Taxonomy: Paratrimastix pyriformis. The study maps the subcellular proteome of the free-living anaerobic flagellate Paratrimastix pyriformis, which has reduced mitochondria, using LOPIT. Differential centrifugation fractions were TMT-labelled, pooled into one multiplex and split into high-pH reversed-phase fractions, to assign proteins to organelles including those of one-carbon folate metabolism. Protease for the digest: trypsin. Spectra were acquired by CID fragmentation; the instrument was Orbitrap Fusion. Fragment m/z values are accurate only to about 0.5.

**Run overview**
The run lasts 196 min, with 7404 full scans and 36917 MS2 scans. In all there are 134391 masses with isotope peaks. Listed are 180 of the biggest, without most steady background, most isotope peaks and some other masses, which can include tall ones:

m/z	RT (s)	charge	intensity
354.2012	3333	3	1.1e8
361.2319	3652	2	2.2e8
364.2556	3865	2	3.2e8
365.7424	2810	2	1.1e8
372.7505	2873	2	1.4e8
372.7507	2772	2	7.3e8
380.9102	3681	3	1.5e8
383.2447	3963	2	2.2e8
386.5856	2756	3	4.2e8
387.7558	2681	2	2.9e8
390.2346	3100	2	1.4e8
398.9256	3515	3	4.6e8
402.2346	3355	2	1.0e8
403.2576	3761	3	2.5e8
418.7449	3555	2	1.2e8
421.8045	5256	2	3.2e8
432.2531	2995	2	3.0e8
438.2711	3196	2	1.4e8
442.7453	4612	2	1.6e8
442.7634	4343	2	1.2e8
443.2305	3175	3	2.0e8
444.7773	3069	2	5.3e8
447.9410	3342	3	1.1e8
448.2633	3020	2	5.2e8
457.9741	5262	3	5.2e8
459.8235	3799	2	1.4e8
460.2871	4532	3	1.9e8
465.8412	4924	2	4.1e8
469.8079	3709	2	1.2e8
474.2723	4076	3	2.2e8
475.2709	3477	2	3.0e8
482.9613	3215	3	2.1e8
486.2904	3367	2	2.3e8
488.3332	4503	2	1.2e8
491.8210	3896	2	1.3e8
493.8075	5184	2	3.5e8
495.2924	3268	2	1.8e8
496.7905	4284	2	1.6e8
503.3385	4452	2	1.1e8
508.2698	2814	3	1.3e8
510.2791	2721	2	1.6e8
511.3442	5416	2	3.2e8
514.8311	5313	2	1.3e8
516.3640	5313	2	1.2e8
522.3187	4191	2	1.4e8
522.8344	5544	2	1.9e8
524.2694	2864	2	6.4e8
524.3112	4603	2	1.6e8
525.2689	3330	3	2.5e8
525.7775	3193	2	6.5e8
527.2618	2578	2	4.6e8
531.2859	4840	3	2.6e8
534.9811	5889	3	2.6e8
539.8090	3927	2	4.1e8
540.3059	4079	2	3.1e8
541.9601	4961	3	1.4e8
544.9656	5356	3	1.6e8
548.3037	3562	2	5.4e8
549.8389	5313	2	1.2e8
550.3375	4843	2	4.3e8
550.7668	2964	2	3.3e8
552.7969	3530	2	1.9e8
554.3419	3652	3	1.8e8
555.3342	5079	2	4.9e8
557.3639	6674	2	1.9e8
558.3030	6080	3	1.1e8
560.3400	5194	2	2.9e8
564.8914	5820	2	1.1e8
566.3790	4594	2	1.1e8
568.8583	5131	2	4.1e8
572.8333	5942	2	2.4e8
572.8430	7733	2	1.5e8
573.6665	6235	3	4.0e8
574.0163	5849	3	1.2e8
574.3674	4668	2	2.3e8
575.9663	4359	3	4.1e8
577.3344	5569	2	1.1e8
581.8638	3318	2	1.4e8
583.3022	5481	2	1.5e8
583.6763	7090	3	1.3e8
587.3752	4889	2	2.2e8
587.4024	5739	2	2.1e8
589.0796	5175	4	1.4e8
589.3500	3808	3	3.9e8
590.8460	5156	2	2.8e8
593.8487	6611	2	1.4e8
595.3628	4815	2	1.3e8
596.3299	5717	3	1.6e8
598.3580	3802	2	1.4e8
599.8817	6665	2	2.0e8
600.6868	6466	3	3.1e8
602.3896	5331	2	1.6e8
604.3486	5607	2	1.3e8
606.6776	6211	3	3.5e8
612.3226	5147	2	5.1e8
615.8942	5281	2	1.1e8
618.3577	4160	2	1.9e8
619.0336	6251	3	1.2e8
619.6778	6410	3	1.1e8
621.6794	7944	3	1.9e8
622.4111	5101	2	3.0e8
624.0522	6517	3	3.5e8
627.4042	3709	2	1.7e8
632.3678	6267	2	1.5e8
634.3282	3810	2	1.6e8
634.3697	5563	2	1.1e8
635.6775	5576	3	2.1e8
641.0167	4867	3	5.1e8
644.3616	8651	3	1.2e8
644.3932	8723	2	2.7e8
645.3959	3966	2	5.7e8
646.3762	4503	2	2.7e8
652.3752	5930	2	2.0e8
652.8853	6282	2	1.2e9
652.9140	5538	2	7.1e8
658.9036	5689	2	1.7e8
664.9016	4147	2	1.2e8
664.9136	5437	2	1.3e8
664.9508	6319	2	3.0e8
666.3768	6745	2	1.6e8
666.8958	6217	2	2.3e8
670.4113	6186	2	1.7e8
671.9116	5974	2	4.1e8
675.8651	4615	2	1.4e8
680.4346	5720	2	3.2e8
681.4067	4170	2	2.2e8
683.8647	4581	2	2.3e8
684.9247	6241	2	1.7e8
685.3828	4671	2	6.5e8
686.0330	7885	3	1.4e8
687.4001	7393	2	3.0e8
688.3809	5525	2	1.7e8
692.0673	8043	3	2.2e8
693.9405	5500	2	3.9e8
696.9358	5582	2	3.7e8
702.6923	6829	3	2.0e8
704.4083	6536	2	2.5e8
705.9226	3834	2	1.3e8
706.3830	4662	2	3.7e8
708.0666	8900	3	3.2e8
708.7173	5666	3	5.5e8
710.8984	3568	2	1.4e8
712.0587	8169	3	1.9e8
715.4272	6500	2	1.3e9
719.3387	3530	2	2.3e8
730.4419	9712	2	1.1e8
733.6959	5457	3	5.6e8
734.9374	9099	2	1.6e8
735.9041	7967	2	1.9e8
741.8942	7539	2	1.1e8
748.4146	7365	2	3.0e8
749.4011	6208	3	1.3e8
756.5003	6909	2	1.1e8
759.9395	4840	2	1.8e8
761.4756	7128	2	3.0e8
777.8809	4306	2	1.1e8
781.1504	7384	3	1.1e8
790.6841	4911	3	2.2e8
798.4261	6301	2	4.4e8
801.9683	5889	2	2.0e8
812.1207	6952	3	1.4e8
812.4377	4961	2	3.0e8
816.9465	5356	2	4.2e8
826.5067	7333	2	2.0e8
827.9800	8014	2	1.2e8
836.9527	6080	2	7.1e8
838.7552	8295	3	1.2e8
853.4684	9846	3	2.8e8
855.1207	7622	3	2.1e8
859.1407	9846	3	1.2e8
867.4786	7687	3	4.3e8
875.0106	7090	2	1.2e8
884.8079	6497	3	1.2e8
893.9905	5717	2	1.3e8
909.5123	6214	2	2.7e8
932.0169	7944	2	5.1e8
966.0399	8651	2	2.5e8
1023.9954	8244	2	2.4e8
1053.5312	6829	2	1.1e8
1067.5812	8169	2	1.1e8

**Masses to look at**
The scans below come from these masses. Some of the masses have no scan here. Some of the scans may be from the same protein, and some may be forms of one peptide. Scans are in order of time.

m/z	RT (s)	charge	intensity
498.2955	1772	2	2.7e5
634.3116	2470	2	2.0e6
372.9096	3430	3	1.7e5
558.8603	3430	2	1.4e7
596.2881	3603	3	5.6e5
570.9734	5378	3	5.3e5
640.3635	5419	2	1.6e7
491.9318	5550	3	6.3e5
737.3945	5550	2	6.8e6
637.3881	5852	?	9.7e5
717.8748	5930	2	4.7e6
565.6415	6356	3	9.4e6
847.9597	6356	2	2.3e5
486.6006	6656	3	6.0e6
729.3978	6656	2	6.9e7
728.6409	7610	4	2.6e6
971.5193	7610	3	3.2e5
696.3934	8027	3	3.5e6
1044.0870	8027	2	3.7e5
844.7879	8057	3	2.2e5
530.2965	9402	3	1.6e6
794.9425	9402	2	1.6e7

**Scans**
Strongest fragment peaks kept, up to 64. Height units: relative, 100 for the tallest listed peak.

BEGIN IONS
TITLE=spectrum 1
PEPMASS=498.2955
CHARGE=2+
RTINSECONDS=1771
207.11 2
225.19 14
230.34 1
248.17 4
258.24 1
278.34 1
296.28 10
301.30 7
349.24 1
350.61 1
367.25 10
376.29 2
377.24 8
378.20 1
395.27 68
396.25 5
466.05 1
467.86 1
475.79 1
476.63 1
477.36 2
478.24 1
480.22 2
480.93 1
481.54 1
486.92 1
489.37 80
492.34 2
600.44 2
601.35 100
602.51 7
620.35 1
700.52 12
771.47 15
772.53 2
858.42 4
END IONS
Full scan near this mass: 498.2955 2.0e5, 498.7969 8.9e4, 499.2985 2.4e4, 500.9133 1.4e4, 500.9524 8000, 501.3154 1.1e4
Best match: HSAVPQK(+229.16)
Chance of being right: 0.99
Also possible: -
Source protein: Membrane protein (PAPYR_5999, A0ABQ8ULF5)
Fragment matches:
- b2, 225.19
- b3, 296.28
- a4, 367.25
- y1, 376.29
- b4-H2O, 377.24
- b4-H2O M+1, 378.20
- b4, 395.27
- b4 M+1, 396.25
- prec-H2O^2+, 489.37
- b5, 492.34
- y3, 601.35
- y3 M+1, 602.51
- y4, 700.52
- y5, 771.47
- y5 M+1, 772.53
- y6, 858.42

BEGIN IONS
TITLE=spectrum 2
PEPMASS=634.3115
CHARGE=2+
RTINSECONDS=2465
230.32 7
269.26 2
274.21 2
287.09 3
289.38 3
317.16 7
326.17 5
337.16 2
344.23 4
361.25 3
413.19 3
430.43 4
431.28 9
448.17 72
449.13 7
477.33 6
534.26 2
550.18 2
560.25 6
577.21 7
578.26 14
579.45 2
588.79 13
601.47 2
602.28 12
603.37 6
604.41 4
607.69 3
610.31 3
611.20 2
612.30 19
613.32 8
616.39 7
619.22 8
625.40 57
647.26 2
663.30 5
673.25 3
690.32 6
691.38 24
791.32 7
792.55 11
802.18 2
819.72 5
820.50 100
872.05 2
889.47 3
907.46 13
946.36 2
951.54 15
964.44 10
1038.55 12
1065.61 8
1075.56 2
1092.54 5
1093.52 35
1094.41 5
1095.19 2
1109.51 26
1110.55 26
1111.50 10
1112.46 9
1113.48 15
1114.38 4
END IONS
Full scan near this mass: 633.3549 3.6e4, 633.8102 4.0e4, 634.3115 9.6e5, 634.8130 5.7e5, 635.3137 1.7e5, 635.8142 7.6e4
Best match: (+229.16)-SC(+57.02)TLESGER
Chance of being right: 0.99
Also possible: -
Source protein: Membrane protein (PAPYR_5999, A0ABQ8ULF5)
Fragment matches:
- y2-NH3, 287.09
- b1, 317.16
- y3-NH3, 344.23
- y3, 361.25
- y4-NH3, 431.28
- y4, 448.17
- y4 M+1, 449.13
- b2, 477.33
- y5, 577.21
- b3, 578.26
- b3 M+1, 579.45
- prec-H2O^2+, 625.40
- y6, 690.32
- b4, 691.38
- y7, 791.32
- b5, 820.50
- b6-H2O, 889.47
- b6, 907.46
- y8, 951.54
- b7, 964.44
- a8, 1065.61
- b8-H2O, 1075.56
- b8, 1093.52
- b8 M+1, 1094.41

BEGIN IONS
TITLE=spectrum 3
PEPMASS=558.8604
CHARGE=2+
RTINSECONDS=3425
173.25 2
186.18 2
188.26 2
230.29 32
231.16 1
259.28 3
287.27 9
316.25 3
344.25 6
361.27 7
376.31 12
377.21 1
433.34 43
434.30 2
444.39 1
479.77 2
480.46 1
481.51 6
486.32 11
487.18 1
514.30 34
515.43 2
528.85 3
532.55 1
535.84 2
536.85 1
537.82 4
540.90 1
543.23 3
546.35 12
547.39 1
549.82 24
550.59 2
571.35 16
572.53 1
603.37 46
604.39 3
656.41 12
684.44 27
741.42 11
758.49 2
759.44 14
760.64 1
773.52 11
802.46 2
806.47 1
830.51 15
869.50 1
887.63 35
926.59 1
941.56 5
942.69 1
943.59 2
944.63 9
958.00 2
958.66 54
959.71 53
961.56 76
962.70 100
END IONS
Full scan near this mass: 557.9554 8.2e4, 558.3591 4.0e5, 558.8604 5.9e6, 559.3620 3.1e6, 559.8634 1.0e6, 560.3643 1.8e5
Best match: (+229.16)-NIGGIGK(+229.16)
Chance of being right: 0.95
Also possible: -
Source protein: Uncharacterized protein (PAPYR_7790, A0ABQ8UC51)
Fragment matches:
- a1, 316.25
- b1, 344.25
- y1, 376.31
- y1 M+1, 377.21
- y2, 433.34
- y2 M+1, 434.30
- a3, 486.32
- b3, 514.30
- b3 M+1, 515.43
- y3, 546.35
- y3 M+1, 547.39
- prec-H2O^2+, 549.82
- b4, 571.35
- b4 M+1, 572.53
- y4, 603.37
- y4 M+1, 604.39
- a5, 656.41
- b5, 684.44
- b6, 741.42
- y6, 773.52

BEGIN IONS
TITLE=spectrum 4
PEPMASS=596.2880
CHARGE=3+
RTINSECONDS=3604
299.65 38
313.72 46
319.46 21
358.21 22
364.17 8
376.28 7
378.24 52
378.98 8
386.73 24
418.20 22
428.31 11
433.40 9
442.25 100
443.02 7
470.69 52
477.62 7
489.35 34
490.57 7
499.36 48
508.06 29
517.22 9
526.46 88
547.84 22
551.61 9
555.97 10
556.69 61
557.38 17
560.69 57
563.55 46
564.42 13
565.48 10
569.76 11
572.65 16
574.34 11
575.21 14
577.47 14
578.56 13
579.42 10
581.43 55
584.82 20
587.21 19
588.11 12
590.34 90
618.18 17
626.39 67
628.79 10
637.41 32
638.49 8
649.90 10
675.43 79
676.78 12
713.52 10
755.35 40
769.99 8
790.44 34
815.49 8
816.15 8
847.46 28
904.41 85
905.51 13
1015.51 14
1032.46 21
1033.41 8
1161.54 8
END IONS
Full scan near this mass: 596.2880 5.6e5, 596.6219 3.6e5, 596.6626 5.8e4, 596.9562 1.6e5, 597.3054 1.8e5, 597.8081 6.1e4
Best match: (+229.16)-QMHEQGGN(+0.98)GSIGWR
Chance of being right: 0.99
Also possible: -
Source protein: phenylalanine--tRNA ligase (PAPYR_1320, A0ABQ8UX44)
Fragment matches:
- b3^2+, 313.72
- b1, 358.21
- b4^2+, 378.24
- y7-H2O^2+, 386.73
- y3, 418.20
- b5^2+, 442.25
- b6^2+, 470.69
- y13^3+, 477.62
- b2, 489.35
- b7^2+, 499.36
- y10^2+, 517.22
- b8-H2O^2+, 547.84
- b8^2+, 556.69
- y11^2+, 581.43
- prec-H2O^3+, 590.34
- b3, 626.39
- b10^2+, 628.79
- y12^2+, 649.90
- y6, 675.43
- b4, 755.35
- y7, 790.44
- y8, 847.46
- y9, 904.41
- y9 M+1, 905.51
- y10-NH3, 1015.51
- y10, 1032.46
- y10 M+1, 1033.41
- y11, 1161.54

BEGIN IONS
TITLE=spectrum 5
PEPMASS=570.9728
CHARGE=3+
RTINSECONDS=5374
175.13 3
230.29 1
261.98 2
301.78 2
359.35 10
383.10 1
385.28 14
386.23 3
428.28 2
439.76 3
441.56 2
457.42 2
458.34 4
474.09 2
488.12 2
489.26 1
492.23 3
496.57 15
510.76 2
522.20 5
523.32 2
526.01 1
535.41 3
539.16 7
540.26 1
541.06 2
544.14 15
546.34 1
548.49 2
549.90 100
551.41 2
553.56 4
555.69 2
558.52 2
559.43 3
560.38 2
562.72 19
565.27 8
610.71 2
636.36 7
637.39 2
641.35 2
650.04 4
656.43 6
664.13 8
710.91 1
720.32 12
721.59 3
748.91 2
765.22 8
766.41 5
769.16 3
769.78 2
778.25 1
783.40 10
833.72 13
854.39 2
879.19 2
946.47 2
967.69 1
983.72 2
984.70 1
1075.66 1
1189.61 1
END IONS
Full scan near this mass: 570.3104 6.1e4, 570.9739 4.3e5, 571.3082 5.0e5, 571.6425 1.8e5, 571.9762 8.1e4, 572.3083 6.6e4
Best match: (+229.16)-M(+15.99)DLDLIENHPLR
Chance of being right: 0.99
Also possible: -
Source protein: phenylalanine--tRNA ligase (PAPYR_1320, A0ABQ8UX44)
Fragment matches:
- y1, 175.13
- y3, 385.28
- y3 M+1, 386.23
- y7^2+, 439.76
- b2, 492.23
- y8^2+, 496.57
- y4, 522.20
- y4 M+1, 523.32
- prec-H2O^3+, 565.27
- y5, 636.36
- y5 M+1, 637.39
- b9^2+, 664.13
- b4, 720.32
- b11^2+, 769.16
- b6, 946.47
- b8, 1189.61

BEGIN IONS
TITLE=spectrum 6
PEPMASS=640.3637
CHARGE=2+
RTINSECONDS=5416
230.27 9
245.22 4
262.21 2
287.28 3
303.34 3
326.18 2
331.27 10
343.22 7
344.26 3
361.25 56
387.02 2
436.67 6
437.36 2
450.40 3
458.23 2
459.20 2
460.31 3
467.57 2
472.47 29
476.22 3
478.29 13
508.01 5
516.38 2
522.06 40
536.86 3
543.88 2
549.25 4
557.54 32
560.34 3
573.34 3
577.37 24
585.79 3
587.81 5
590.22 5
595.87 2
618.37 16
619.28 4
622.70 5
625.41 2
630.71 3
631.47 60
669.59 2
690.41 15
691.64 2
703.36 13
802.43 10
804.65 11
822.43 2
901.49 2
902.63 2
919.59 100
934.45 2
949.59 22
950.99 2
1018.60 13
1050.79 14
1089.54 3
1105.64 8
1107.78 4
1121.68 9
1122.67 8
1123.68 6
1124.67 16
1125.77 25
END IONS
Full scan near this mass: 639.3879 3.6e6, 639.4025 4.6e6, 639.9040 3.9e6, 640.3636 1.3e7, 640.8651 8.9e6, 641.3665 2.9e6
Best match: (+229.16)-TFVLNDVSR
Chance of being right: 0.99
Also possible: -
Source protein: Large subunit ribosomal protein L38e (PAPYR_7711, A0ABQ8UC90)
Fragment matches:
- y2-NH3, 245.22
- y2, 262.21
- a1, 303.34
- b1, 331.27
- y3, 361.25
- a2, 450.40
- y4-H2O, 458.23
- b2-H2O, 460.31
- y4, 476.22
- b2, 478.29
- b3-NH3, 560.34
- y5-NH3, 573.34
- b3, 577.37
- y5, 590.22
- prec-H2O^2+, 631.47
- b4, 690.41
- y6, 703.36
- y7, 802.43
- b5, 804.65
- b6-H2O, 901.49
- b6-NH3, 902.63
- b6, 919.59
- y8, 949.59
- b7, 1018.60
- b8, 1105.64

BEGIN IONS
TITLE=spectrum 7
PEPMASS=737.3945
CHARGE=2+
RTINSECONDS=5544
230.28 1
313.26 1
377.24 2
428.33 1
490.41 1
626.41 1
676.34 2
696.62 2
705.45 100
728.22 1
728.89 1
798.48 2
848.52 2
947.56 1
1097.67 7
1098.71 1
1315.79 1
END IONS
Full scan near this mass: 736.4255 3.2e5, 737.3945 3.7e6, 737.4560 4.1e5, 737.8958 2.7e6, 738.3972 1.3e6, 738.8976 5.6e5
Best match: (+229.16)-M(+15.99)PFSFENK(+229.16)
Chance of being right: 0.90
Also possible: -
Source protein: Membrane protein (PAPYR_5999, A0ABQ8ULF5)
Fragment matches:
- b1, 377.24
- y2, 490.41
- y7, 1097.67

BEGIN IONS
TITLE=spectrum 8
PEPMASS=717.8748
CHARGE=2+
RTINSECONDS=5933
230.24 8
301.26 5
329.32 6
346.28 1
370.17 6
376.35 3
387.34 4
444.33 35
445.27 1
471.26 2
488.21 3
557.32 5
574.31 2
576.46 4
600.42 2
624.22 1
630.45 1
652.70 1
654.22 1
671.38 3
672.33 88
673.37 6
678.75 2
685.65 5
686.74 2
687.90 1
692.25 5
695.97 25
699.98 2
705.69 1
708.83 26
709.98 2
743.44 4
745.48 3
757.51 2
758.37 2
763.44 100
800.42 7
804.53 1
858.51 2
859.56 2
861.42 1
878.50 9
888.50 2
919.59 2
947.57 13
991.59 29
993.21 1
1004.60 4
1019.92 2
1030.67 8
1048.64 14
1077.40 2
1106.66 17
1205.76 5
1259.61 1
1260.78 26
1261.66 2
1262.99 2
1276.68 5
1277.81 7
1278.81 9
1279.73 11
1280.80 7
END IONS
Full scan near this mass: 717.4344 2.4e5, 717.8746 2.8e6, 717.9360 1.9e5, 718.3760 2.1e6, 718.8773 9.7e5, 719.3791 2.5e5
Best match: (+229.16)-VDIDAGFTPDR
Chance of being right: 0.99
Also possible: -
Source protein: Nuclear cap-binding protein subunit 2 (PAPYR_4334, A0ABQ8UMT3)
Fragment matches:
- a1, 301.26
- b1, 329.32
- y3-NH3, 370.17
- y3, 387.34
- b2, 444.33
- b2 M+1, 445.27
- y4, 488.21
- b3, 557.32
- b4, 672.33
- b4 M+1, 673.37
- prec-H2O^2+, 708.83
- b5, 743.44
- y7-H2O, 745.48
- y7, 763.44
- b6, 800.42
- y8, 878.50
- a7, 919.59
- b7, 947.57
- y9, 991.59
- b8-H2O, 1030.67
- b8, 1048.64
- y10, 1106.66
- b10, 1260.78
- b10 M+1, 1261.66

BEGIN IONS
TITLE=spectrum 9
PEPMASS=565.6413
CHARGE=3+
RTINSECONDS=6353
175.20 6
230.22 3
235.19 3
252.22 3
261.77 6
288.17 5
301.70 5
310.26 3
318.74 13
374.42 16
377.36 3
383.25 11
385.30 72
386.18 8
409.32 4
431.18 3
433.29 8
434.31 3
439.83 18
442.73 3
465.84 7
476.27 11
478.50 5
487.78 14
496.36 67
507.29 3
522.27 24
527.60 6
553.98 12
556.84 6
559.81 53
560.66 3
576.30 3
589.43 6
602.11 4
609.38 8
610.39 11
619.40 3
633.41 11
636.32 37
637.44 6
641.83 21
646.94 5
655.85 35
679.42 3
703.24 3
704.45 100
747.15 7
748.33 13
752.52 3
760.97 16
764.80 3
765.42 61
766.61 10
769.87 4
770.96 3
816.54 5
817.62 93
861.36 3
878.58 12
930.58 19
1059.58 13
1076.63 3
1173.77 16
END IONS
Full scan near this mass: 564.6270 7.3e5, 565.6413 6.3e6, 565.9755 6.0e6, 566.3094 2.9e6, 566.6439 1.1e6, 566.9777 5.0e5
Against scan 5, this peptide measures about 15.99 Da lighter. Recurring here: that scan's y1, y3, y4, y5, y7^2+ and y8^2+. Moved by the same mass, divided by the ion's charge: that scan's b2 to 476.27, b6 to 930.58, b8 to 1173.77, b9^2+ to 655.85, b11^2+ to 760.97.
Best match: (+229.16)-MDLDLIENHPLR
Chance of being right: 0.99
Also possible: -
Source protein: phenylalanine--tRNA ligase (PAPYR_1320, A0ABQ8UX44)
Fragment matches:
- y1, 175.20
- y4^2+, 261.77
- y2, 288.17
- y5^2+, 318.74
- y6-H2O^2+, 374.42
- y6^2+, 383.25
- y3, 385.30
- y3 M+1, 386.18
- y7^2+, 439.83
- b6^2+, 465.84
- b2, 476.27
- y8-NH3^2+ or y8-H2O^2+, 487.78
- y8^2+, 496.36
- y4, 522.27
- y9^2+, 553.98
- prec-H2O^3+, 559.81
- b3, 589.43
- y10^2+, 610.39
- y5-NH3, 619.40
- y5, 636.32
- y5 M+1, 637.44
- b9^2+, 655.85
- b4 or b10^2+, 704.45
- y6-NH3, 748.33
- b11^2+, 760.97
- y6, 765.42
- y6 M+1, 766.61
- b5, 817.62
- y7, 878.58
- b6, 930.58
- b7, 1059.58
- b8, 1173.77

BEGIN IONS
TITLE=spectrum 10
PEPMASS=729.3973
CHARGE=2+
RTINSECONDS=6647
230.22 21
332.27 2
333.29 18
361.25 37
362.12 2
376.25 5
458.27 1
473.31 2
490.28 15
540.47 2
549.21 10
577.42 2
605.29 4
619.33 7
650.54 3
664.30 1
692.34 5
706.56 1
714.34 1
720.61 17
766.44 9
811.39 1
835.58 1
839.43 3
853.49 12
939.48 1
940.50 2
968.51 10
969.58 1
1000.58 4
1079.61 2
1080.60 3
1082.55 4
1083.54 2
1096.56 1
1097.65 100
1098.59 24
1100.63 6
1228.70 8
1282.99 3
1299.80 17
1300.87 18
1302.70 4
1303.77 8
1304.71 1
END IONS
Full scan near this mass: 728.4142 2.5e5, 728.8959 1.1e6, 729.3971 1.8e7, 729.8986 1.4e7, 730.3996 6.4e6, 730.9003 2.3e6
Compared with scan 7, the neutral mass is about 15.99 Da lighter. Recurring here: scan 7's y2 and y7. Moved by the same mass: scan 7's b1 to 361.25.
Best match: (+229.16)-MPFSFENK(+229.16)
Chance of being right: 0.99
Also possible: -
Source protein: Membrane protein (PAPYR_5999, A0ABQ8ULF5)
Fragment matches:
- a1, 333.29
- b1, 361.25
- b1 M+1, 362.12
- y1, 376.25
- b2, 458.27
- y2-NH3, 473.31
- y2, 490.28
- y7-H2O^2+, 540.47
- y7^2+, 549.21
- b3, 605.29
- y3, 619.33
- b4, 692.34
- prec-H2O^2+, 720.61
- y4, 766.44
- b5, 839.43
- y5, 853.49
- a6, 940.50
- b6, 968.51
- b6 M+1, 969.58
- y6, 1000.58
- y7-H2O, 1079.61
- y7-NH3, 1080.60
- b7, 1082.55
- b7 M+1, 1083.54
- y7, 1097.65
- y7 M+1, 1098.59

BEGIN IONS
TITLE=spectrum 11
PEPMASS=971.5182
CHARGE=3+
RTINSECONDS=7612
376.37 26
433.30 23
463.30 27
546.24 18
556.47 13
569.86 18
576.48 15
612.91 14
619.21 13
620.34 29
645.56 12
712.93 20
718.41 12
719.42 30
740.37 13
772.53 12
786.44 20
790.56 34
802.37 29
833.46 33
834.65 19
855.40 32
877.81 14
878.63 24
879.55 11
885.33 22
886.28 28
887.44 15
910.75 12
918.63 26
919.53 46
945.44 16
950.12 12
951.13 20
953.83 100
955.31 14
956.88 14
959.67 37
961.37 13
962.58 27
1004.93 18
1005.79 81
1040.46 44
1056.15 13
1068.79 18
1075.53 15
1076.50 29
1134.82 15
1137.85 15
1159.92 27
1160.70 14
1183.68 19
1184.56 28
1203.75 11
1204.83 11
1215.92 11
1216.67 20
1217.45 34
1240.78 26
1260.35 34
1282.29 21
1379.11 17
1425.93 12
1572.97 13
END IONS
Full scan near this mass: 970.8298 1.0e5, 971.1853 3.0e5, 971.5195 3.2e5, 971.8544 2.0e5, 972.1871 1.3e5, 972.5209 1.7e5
Best match: (+229.16)-NETLDATHLAEFHQIEGMVIGK(+229.16) at M+1
Chance of being right: 0.65
Also possible: (+229.16)-NETLDATHLAEFHQ(+0.98)IEGMVIGK(+229.16) (prob. 0.30)
Either deamidation, or the instrument picked a heavier isotope.
Source protein: phenylalanine--tRNA ligase (PAPYR_1320, A0ABQ8UX44)
Fragment matches (first sequence):
- y1, 376.37
- y2, 433.30
- y3 or a3, 546.24
- b8^2+, 556.47
- b9^2+, 612.91
- y4, 645.56
- b11^2+ or b17^3+, 712.93
- b12^2+, 786.44
- b5, 802.37
- y6, 833.46
- y6 M+1, 834.65
- b13^2+ or b6-H2O, 855.40
- y7, 962.58
- b16^2+, 1040.46
- b17^2+, 1068.79
- y8, 1075.53
- b19^2+, 1183.68
- y9, 1203.75

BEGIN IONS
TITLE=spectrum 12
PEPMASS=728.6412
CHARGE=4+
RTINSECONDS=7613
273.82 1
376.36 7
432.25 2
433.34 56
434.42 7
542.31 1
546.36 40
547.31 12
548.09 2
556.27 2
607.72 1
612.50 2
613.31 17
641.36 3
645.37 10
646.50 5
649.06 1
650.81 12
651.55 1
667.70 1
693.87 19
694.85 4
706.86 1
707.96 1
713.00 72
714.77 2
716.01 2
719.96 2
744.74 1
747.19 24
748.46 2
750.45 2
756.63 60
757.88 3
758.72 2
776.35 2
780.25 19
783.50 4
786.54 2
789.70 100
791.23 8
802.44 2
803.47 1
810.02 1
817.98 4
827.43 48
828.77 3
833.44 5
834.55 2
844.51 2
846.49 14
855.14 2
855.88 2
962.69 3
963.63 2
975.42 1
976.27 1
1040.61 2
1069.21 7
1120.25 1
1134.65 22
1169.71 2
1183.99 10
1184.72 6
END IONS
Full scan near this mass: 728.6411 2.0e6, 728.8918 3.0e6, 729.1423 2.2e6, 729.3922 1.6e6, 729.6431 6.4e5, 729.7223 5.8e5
Best match: (+229.16)-NETLDATHLAEFHQIEGMVIGK(+229.16)
Chance of being right: 0.99
Also possible: -
Source protein: phenylalanine--tRNA ligase (PAPYR_1320, A0ABQ8UX44)
Fragment matches:
- y1, 376.36
- y2, 433.34
- y2 M+1, 434.42
- y3, 546.36
- y3 M+1, 547.31
- b14^3+ or b9^2+, 613.31
- y4, 645.37
- y4 M+1, 646.50
- b15^3+, 650.81
- b16^3+, 693.87
- b11^2+, 713.00
- b18^3+, 756.63
- y5, 776.35
- y19^3+, 780.25
- b12^2+, 786.54
- b19^3+, 789.70
- b20^3+, 827.43
- y6, 833.44
- y6 M+1, 834.55
- y13^2+, 844.51
- b13^2+, 855.14
- y7, 962.69
- y7 M+1, 963.63
- b19^2+, 1183.99

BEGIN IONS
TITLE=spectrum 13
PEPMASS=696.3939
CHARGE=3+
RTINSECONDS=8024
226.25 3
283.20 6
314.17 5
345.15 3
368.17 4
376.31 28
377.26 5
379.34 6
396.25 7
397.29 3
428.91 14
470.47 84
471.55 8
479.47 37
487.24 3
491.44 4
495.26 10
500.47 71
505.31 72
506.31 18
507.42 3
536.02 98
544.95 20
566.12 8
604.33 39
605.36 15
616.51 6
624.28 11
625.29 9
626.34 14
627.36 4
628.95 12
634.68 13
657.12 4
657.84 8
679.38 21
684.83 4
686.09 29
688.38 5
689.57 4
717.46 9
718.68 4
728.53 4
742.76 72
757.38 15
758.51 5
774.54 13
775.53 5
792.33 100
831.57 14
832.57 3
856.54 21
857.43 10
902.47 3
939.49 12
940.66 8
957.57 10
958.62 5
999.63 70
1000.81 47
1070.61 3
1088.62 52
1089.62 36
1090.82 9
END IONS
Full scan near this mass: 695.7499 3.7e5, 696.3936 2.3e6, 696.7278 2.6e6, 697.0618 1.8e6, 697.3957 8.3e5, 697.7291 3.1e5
Best match: (+229.16)-DPALMVTMPAGGLVEK(+229.16)
Chance of being right: 0.99
Also possible: -
Source protein: phenylalanine--tRNA ligase (PAPYR_1320, A0ABQ8UX44)
Fragment matches:
- b1, 345.15
- y1, 376.31
- y1 M+1, 377.26
- b6^2+, 428.91
- b7^2+, 479.47
- y2-H2O, 487.24
- y8-H2O^2+, 491.44
- b3-H2O, 495.26
- y8^2+, 500.47
- y2, 505.31
- y2 M+1, 506.31
- b8-H2O^2+, 536.02
- b8^2+, 544.95
- y9^2+, 566.12
- y3, 604.33
- y3 M+1, 605.36
- y10^2+, 616.51
- b4, 626.34
- b4 M+1, 627.36
- b10^2+, 628.95
- b12^2+, 686.09
- y4, 717.46
- b13^2+, 742.76
- b5, 757.38
- b5 M+1, 758.51
- y5, 774.54
- y5 M+1, 775.53
- b14^2+, 792.33
- y6, 831.57
- y6 M+1, 832.57
- b6, 856.54
- b6 M+1, 857.43
- y7, 902.47
- b7-H2O, 939.49
- b7-H2O M+1, 940.66
- b7, 957.57
- b7 M+1, 958.62
- y8, 999.63
- y8 M+1, 1000.81
- b8-H2O, 1070.61
- b8, 1088.62
- b8 M+1, 1089.62

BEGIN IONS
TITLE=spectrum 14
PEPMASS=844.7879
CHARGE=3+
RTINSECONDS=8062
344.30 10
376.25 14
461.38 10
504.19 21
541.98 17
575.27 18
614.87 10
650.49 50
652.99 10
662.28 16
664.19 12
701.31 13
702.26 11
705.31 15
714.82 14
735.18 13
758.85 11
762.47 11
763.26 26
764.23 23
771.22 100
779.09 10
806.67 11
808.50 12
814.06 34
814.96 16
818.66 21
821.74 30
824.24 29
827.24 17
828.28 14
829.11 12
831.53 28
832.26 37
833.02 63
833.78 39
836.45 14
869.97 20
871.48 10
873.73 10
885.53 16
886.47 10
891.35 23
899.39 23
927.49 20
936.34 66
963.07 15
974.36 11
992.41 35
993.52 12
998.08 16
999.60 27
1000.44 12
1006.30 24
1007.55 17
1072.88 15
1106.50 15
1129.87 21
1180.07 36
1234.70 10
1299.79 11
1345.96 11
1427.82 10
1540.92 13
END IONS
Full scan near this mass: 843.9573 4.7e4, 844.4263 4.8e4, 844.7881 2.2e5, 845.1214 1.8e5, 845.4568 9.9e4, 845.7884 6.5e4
Best match: (+229.16)-DLATALGQTQAQLTQTSADLTR
Chance of being right: 0.99
Also possible: -
Source protein: E3 ubiquitin-protein ligase HECTD1 (PAPYR_9175, A0ABQ8UBS6)
Fragment matches:
- y4, 504.19
- y5, 575.27
- b11^2+, 650.49
- y12^2+, 652.99
- y6, 662.28
- b5, 701.31
- b12-H2O^2+, 705.31
- b12^2+, 714.82
- y7, 763.26
- b13^2+, 771.22
- y15^2+, 831.53
- b7, 871.48
- b15^2+, 885.53
- y8, 891.35
- b16^2+, 936.34
- y9-H2O, 974.36
- y9, 992.41
- y9 M+1, 993.52
- b8, 999.60
- b8 M+1, 1000.44
- b21^2+, 1180.07
- b12, 1427.82
- b13, 1540.92

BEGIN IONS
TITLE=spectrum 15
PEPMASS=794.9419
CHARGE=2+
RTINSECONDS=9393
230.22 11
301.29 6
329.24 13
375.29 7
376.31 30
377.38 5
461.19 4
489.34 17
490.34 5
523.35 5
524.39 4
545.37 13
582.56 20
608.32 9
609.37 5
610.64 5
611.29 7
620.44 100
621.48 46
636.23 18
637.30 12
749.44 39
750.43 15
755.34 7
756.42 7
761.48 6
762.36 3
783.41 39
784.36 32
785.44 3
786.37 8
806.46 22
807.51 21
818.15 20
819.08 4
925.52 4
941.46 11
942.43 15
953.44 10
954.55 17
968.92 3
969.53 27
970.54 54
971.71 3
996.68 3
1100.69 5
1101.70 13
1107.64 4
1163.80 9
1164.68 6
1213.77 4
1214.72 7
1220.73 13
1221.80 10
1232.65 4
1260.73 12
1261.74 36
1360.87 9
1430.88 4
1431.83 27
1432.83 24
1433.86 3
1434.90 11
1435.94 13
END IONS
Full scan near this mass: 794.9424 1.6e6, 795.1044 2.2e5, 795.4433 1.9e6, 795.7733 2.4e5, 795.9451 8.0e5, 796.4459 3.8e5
Best match: (+229.16)-VC(+57.02)FFWPFK(+229.16)
Chance of being right: 0.99
Also possible: -
Source protein: Membrane protein (PAPYR_5999, A0ABQ8ULF5)
Fragment matches:
- a1, 301.29
- b1, 329.24
- y1, 376.31
- y1 M+1, 377.38
- a2, 461.19
- b2, 489.34
- b2 M+1, 490.34
- y2, 523.35
- a3, 608.32
- y3, 620.44
- y3 M+1, 621.48
- b3, 636.23
- a4, 755.34
- b4, 783.41
- y4, 806.46
- a5, 941.46
- y5, 953.44
- b5, 969.53
- y6, 1100.69
- b7, 1213.77
- y7, 1260.73

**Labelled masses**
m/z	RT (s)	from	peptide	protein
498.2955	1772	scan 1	HSAVPQK(+229.16)	Membrane protein (A0ABQ8ULF5)
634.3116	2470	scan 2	(+229.16)-SC(+57.02)TLESGER	Membrane protein (A0ABQ8ULF5)
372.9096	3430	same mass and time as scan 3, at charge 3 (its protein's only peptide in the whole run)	(+229.16)-NIGGIGK(+229.16)	Uncharacterized protein (A0ABQ8UC51) (rests on one peptide)
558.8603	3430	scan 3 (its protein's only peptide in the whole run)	(+229.16)-NIGGIGK(+229.16)	Uncharacterized protein (A0ABQ8UC51) (rests on one peptide)
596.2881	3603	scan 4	(+229.16)-QMHEQGGN(+0.98)GSIGWR	phenylalanine--tRNA ligase (A0ABQ8UX44)
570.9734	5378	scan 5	(+229.16)-M(+15.99)DLDLIENHPLR	phenylalanine--tRNA ligase (A0ABQ8UX44)
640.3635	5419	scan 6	(+229.16)-TFVLNDVSR	Large subunit ribosomal protein L38e (A0ABQ8UC90)
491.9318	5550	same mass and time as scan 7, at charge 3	(+229.16)-M(+15.99)PFSFENK(+229.16)	Membrane protein (A0ABQ8ULF5)
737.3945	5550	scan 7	(+229.16)-M(+15.99)PFSFENK(+229.16)	Membrane protein (A0ABQ8ULF5)
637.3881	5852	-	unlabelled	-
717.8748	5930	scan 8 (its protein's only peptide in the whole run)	(+229.16)-VDIDAGFTPDR	Nuclear cap-binding protein subunit 2 (A0ABQ8UMT3) (rests on one peptide)
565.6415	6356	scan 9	(+229.16)-MDLDLIENHPLR	phenylalanine--tRNA ligase (A0ABQ8UX44)
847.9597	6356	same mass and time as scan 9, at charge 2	(+229.16)-MDLDLIENHPLR	phenylalanine--tRNA ligase (A0ABQ8UX44)
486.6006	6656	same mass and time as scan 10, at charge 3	(+229.16)-MPFSFENK(+229.16)	Membrane protein (A0ABQ8ULF5)
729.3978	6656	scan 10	(+229.16)-MPFSFENK(+229.16)	Membrane protein (A0ABQ8ULF5)
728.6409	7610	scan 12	(+229.16)-NETLDATHLAEFHQIEGMVIGK(+229.16)	phenylalanine--tRNA ligase (A0ABQ8UX44)
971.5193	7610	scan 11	(+229.16)-NETLDATHLAEFHQIEGMVIGK(+229.16) at M+1 (uncertain)	phenylalanine--tRNA ligase (A0ABQ8UX44)
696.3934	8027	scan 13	(+229.16)-DPALMVTMPAGGLVEK(+229.16)	phenylalanine--tRNA ligase (A0ABQ8UX44)
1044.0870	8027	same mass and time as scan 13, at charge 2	(+229.16)-DPALMVTMPAGGLVEK(+229.16)	phenylalanine--tRNA ligase (A0ABQ8UX44)
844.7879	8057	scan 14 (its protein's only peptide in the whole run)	(+229.16)-DLATALGQTQAQLTQTSADLTR	E3 ubiquitin-protein ligase HECTD1 (A0ABQ8UBS6) (rests on one peptide)
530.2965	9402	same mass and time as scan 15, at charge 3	(+229.16)-VC(+57.02)FFWPFK(+229.16)	Membrane protein (A0ABQ8ULF5)
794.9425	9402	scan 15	(+229.16)-VC(+57.02)FFWPFK(+229.16)	Membrane protein (A0ABQ8ULF5)

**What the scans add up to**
- Scans 1, 2, 7, 10 and 15: 4 peptides of Membrane protein (PAPYR_5999, A0ABQ8ULF5). These scans cover residues 138-145, 167-175, 195-202 and 263-269 of its 269 residues.
- Scans 4, 5, 9, 11, 12 and 13: 4 peptides of phenylalanine--tRNA ligase (PAPYR_1320, A0ABQ8UX44). These scans cover residues 288-303, 306-319, 363-384 and 486-497 of its 504 residues.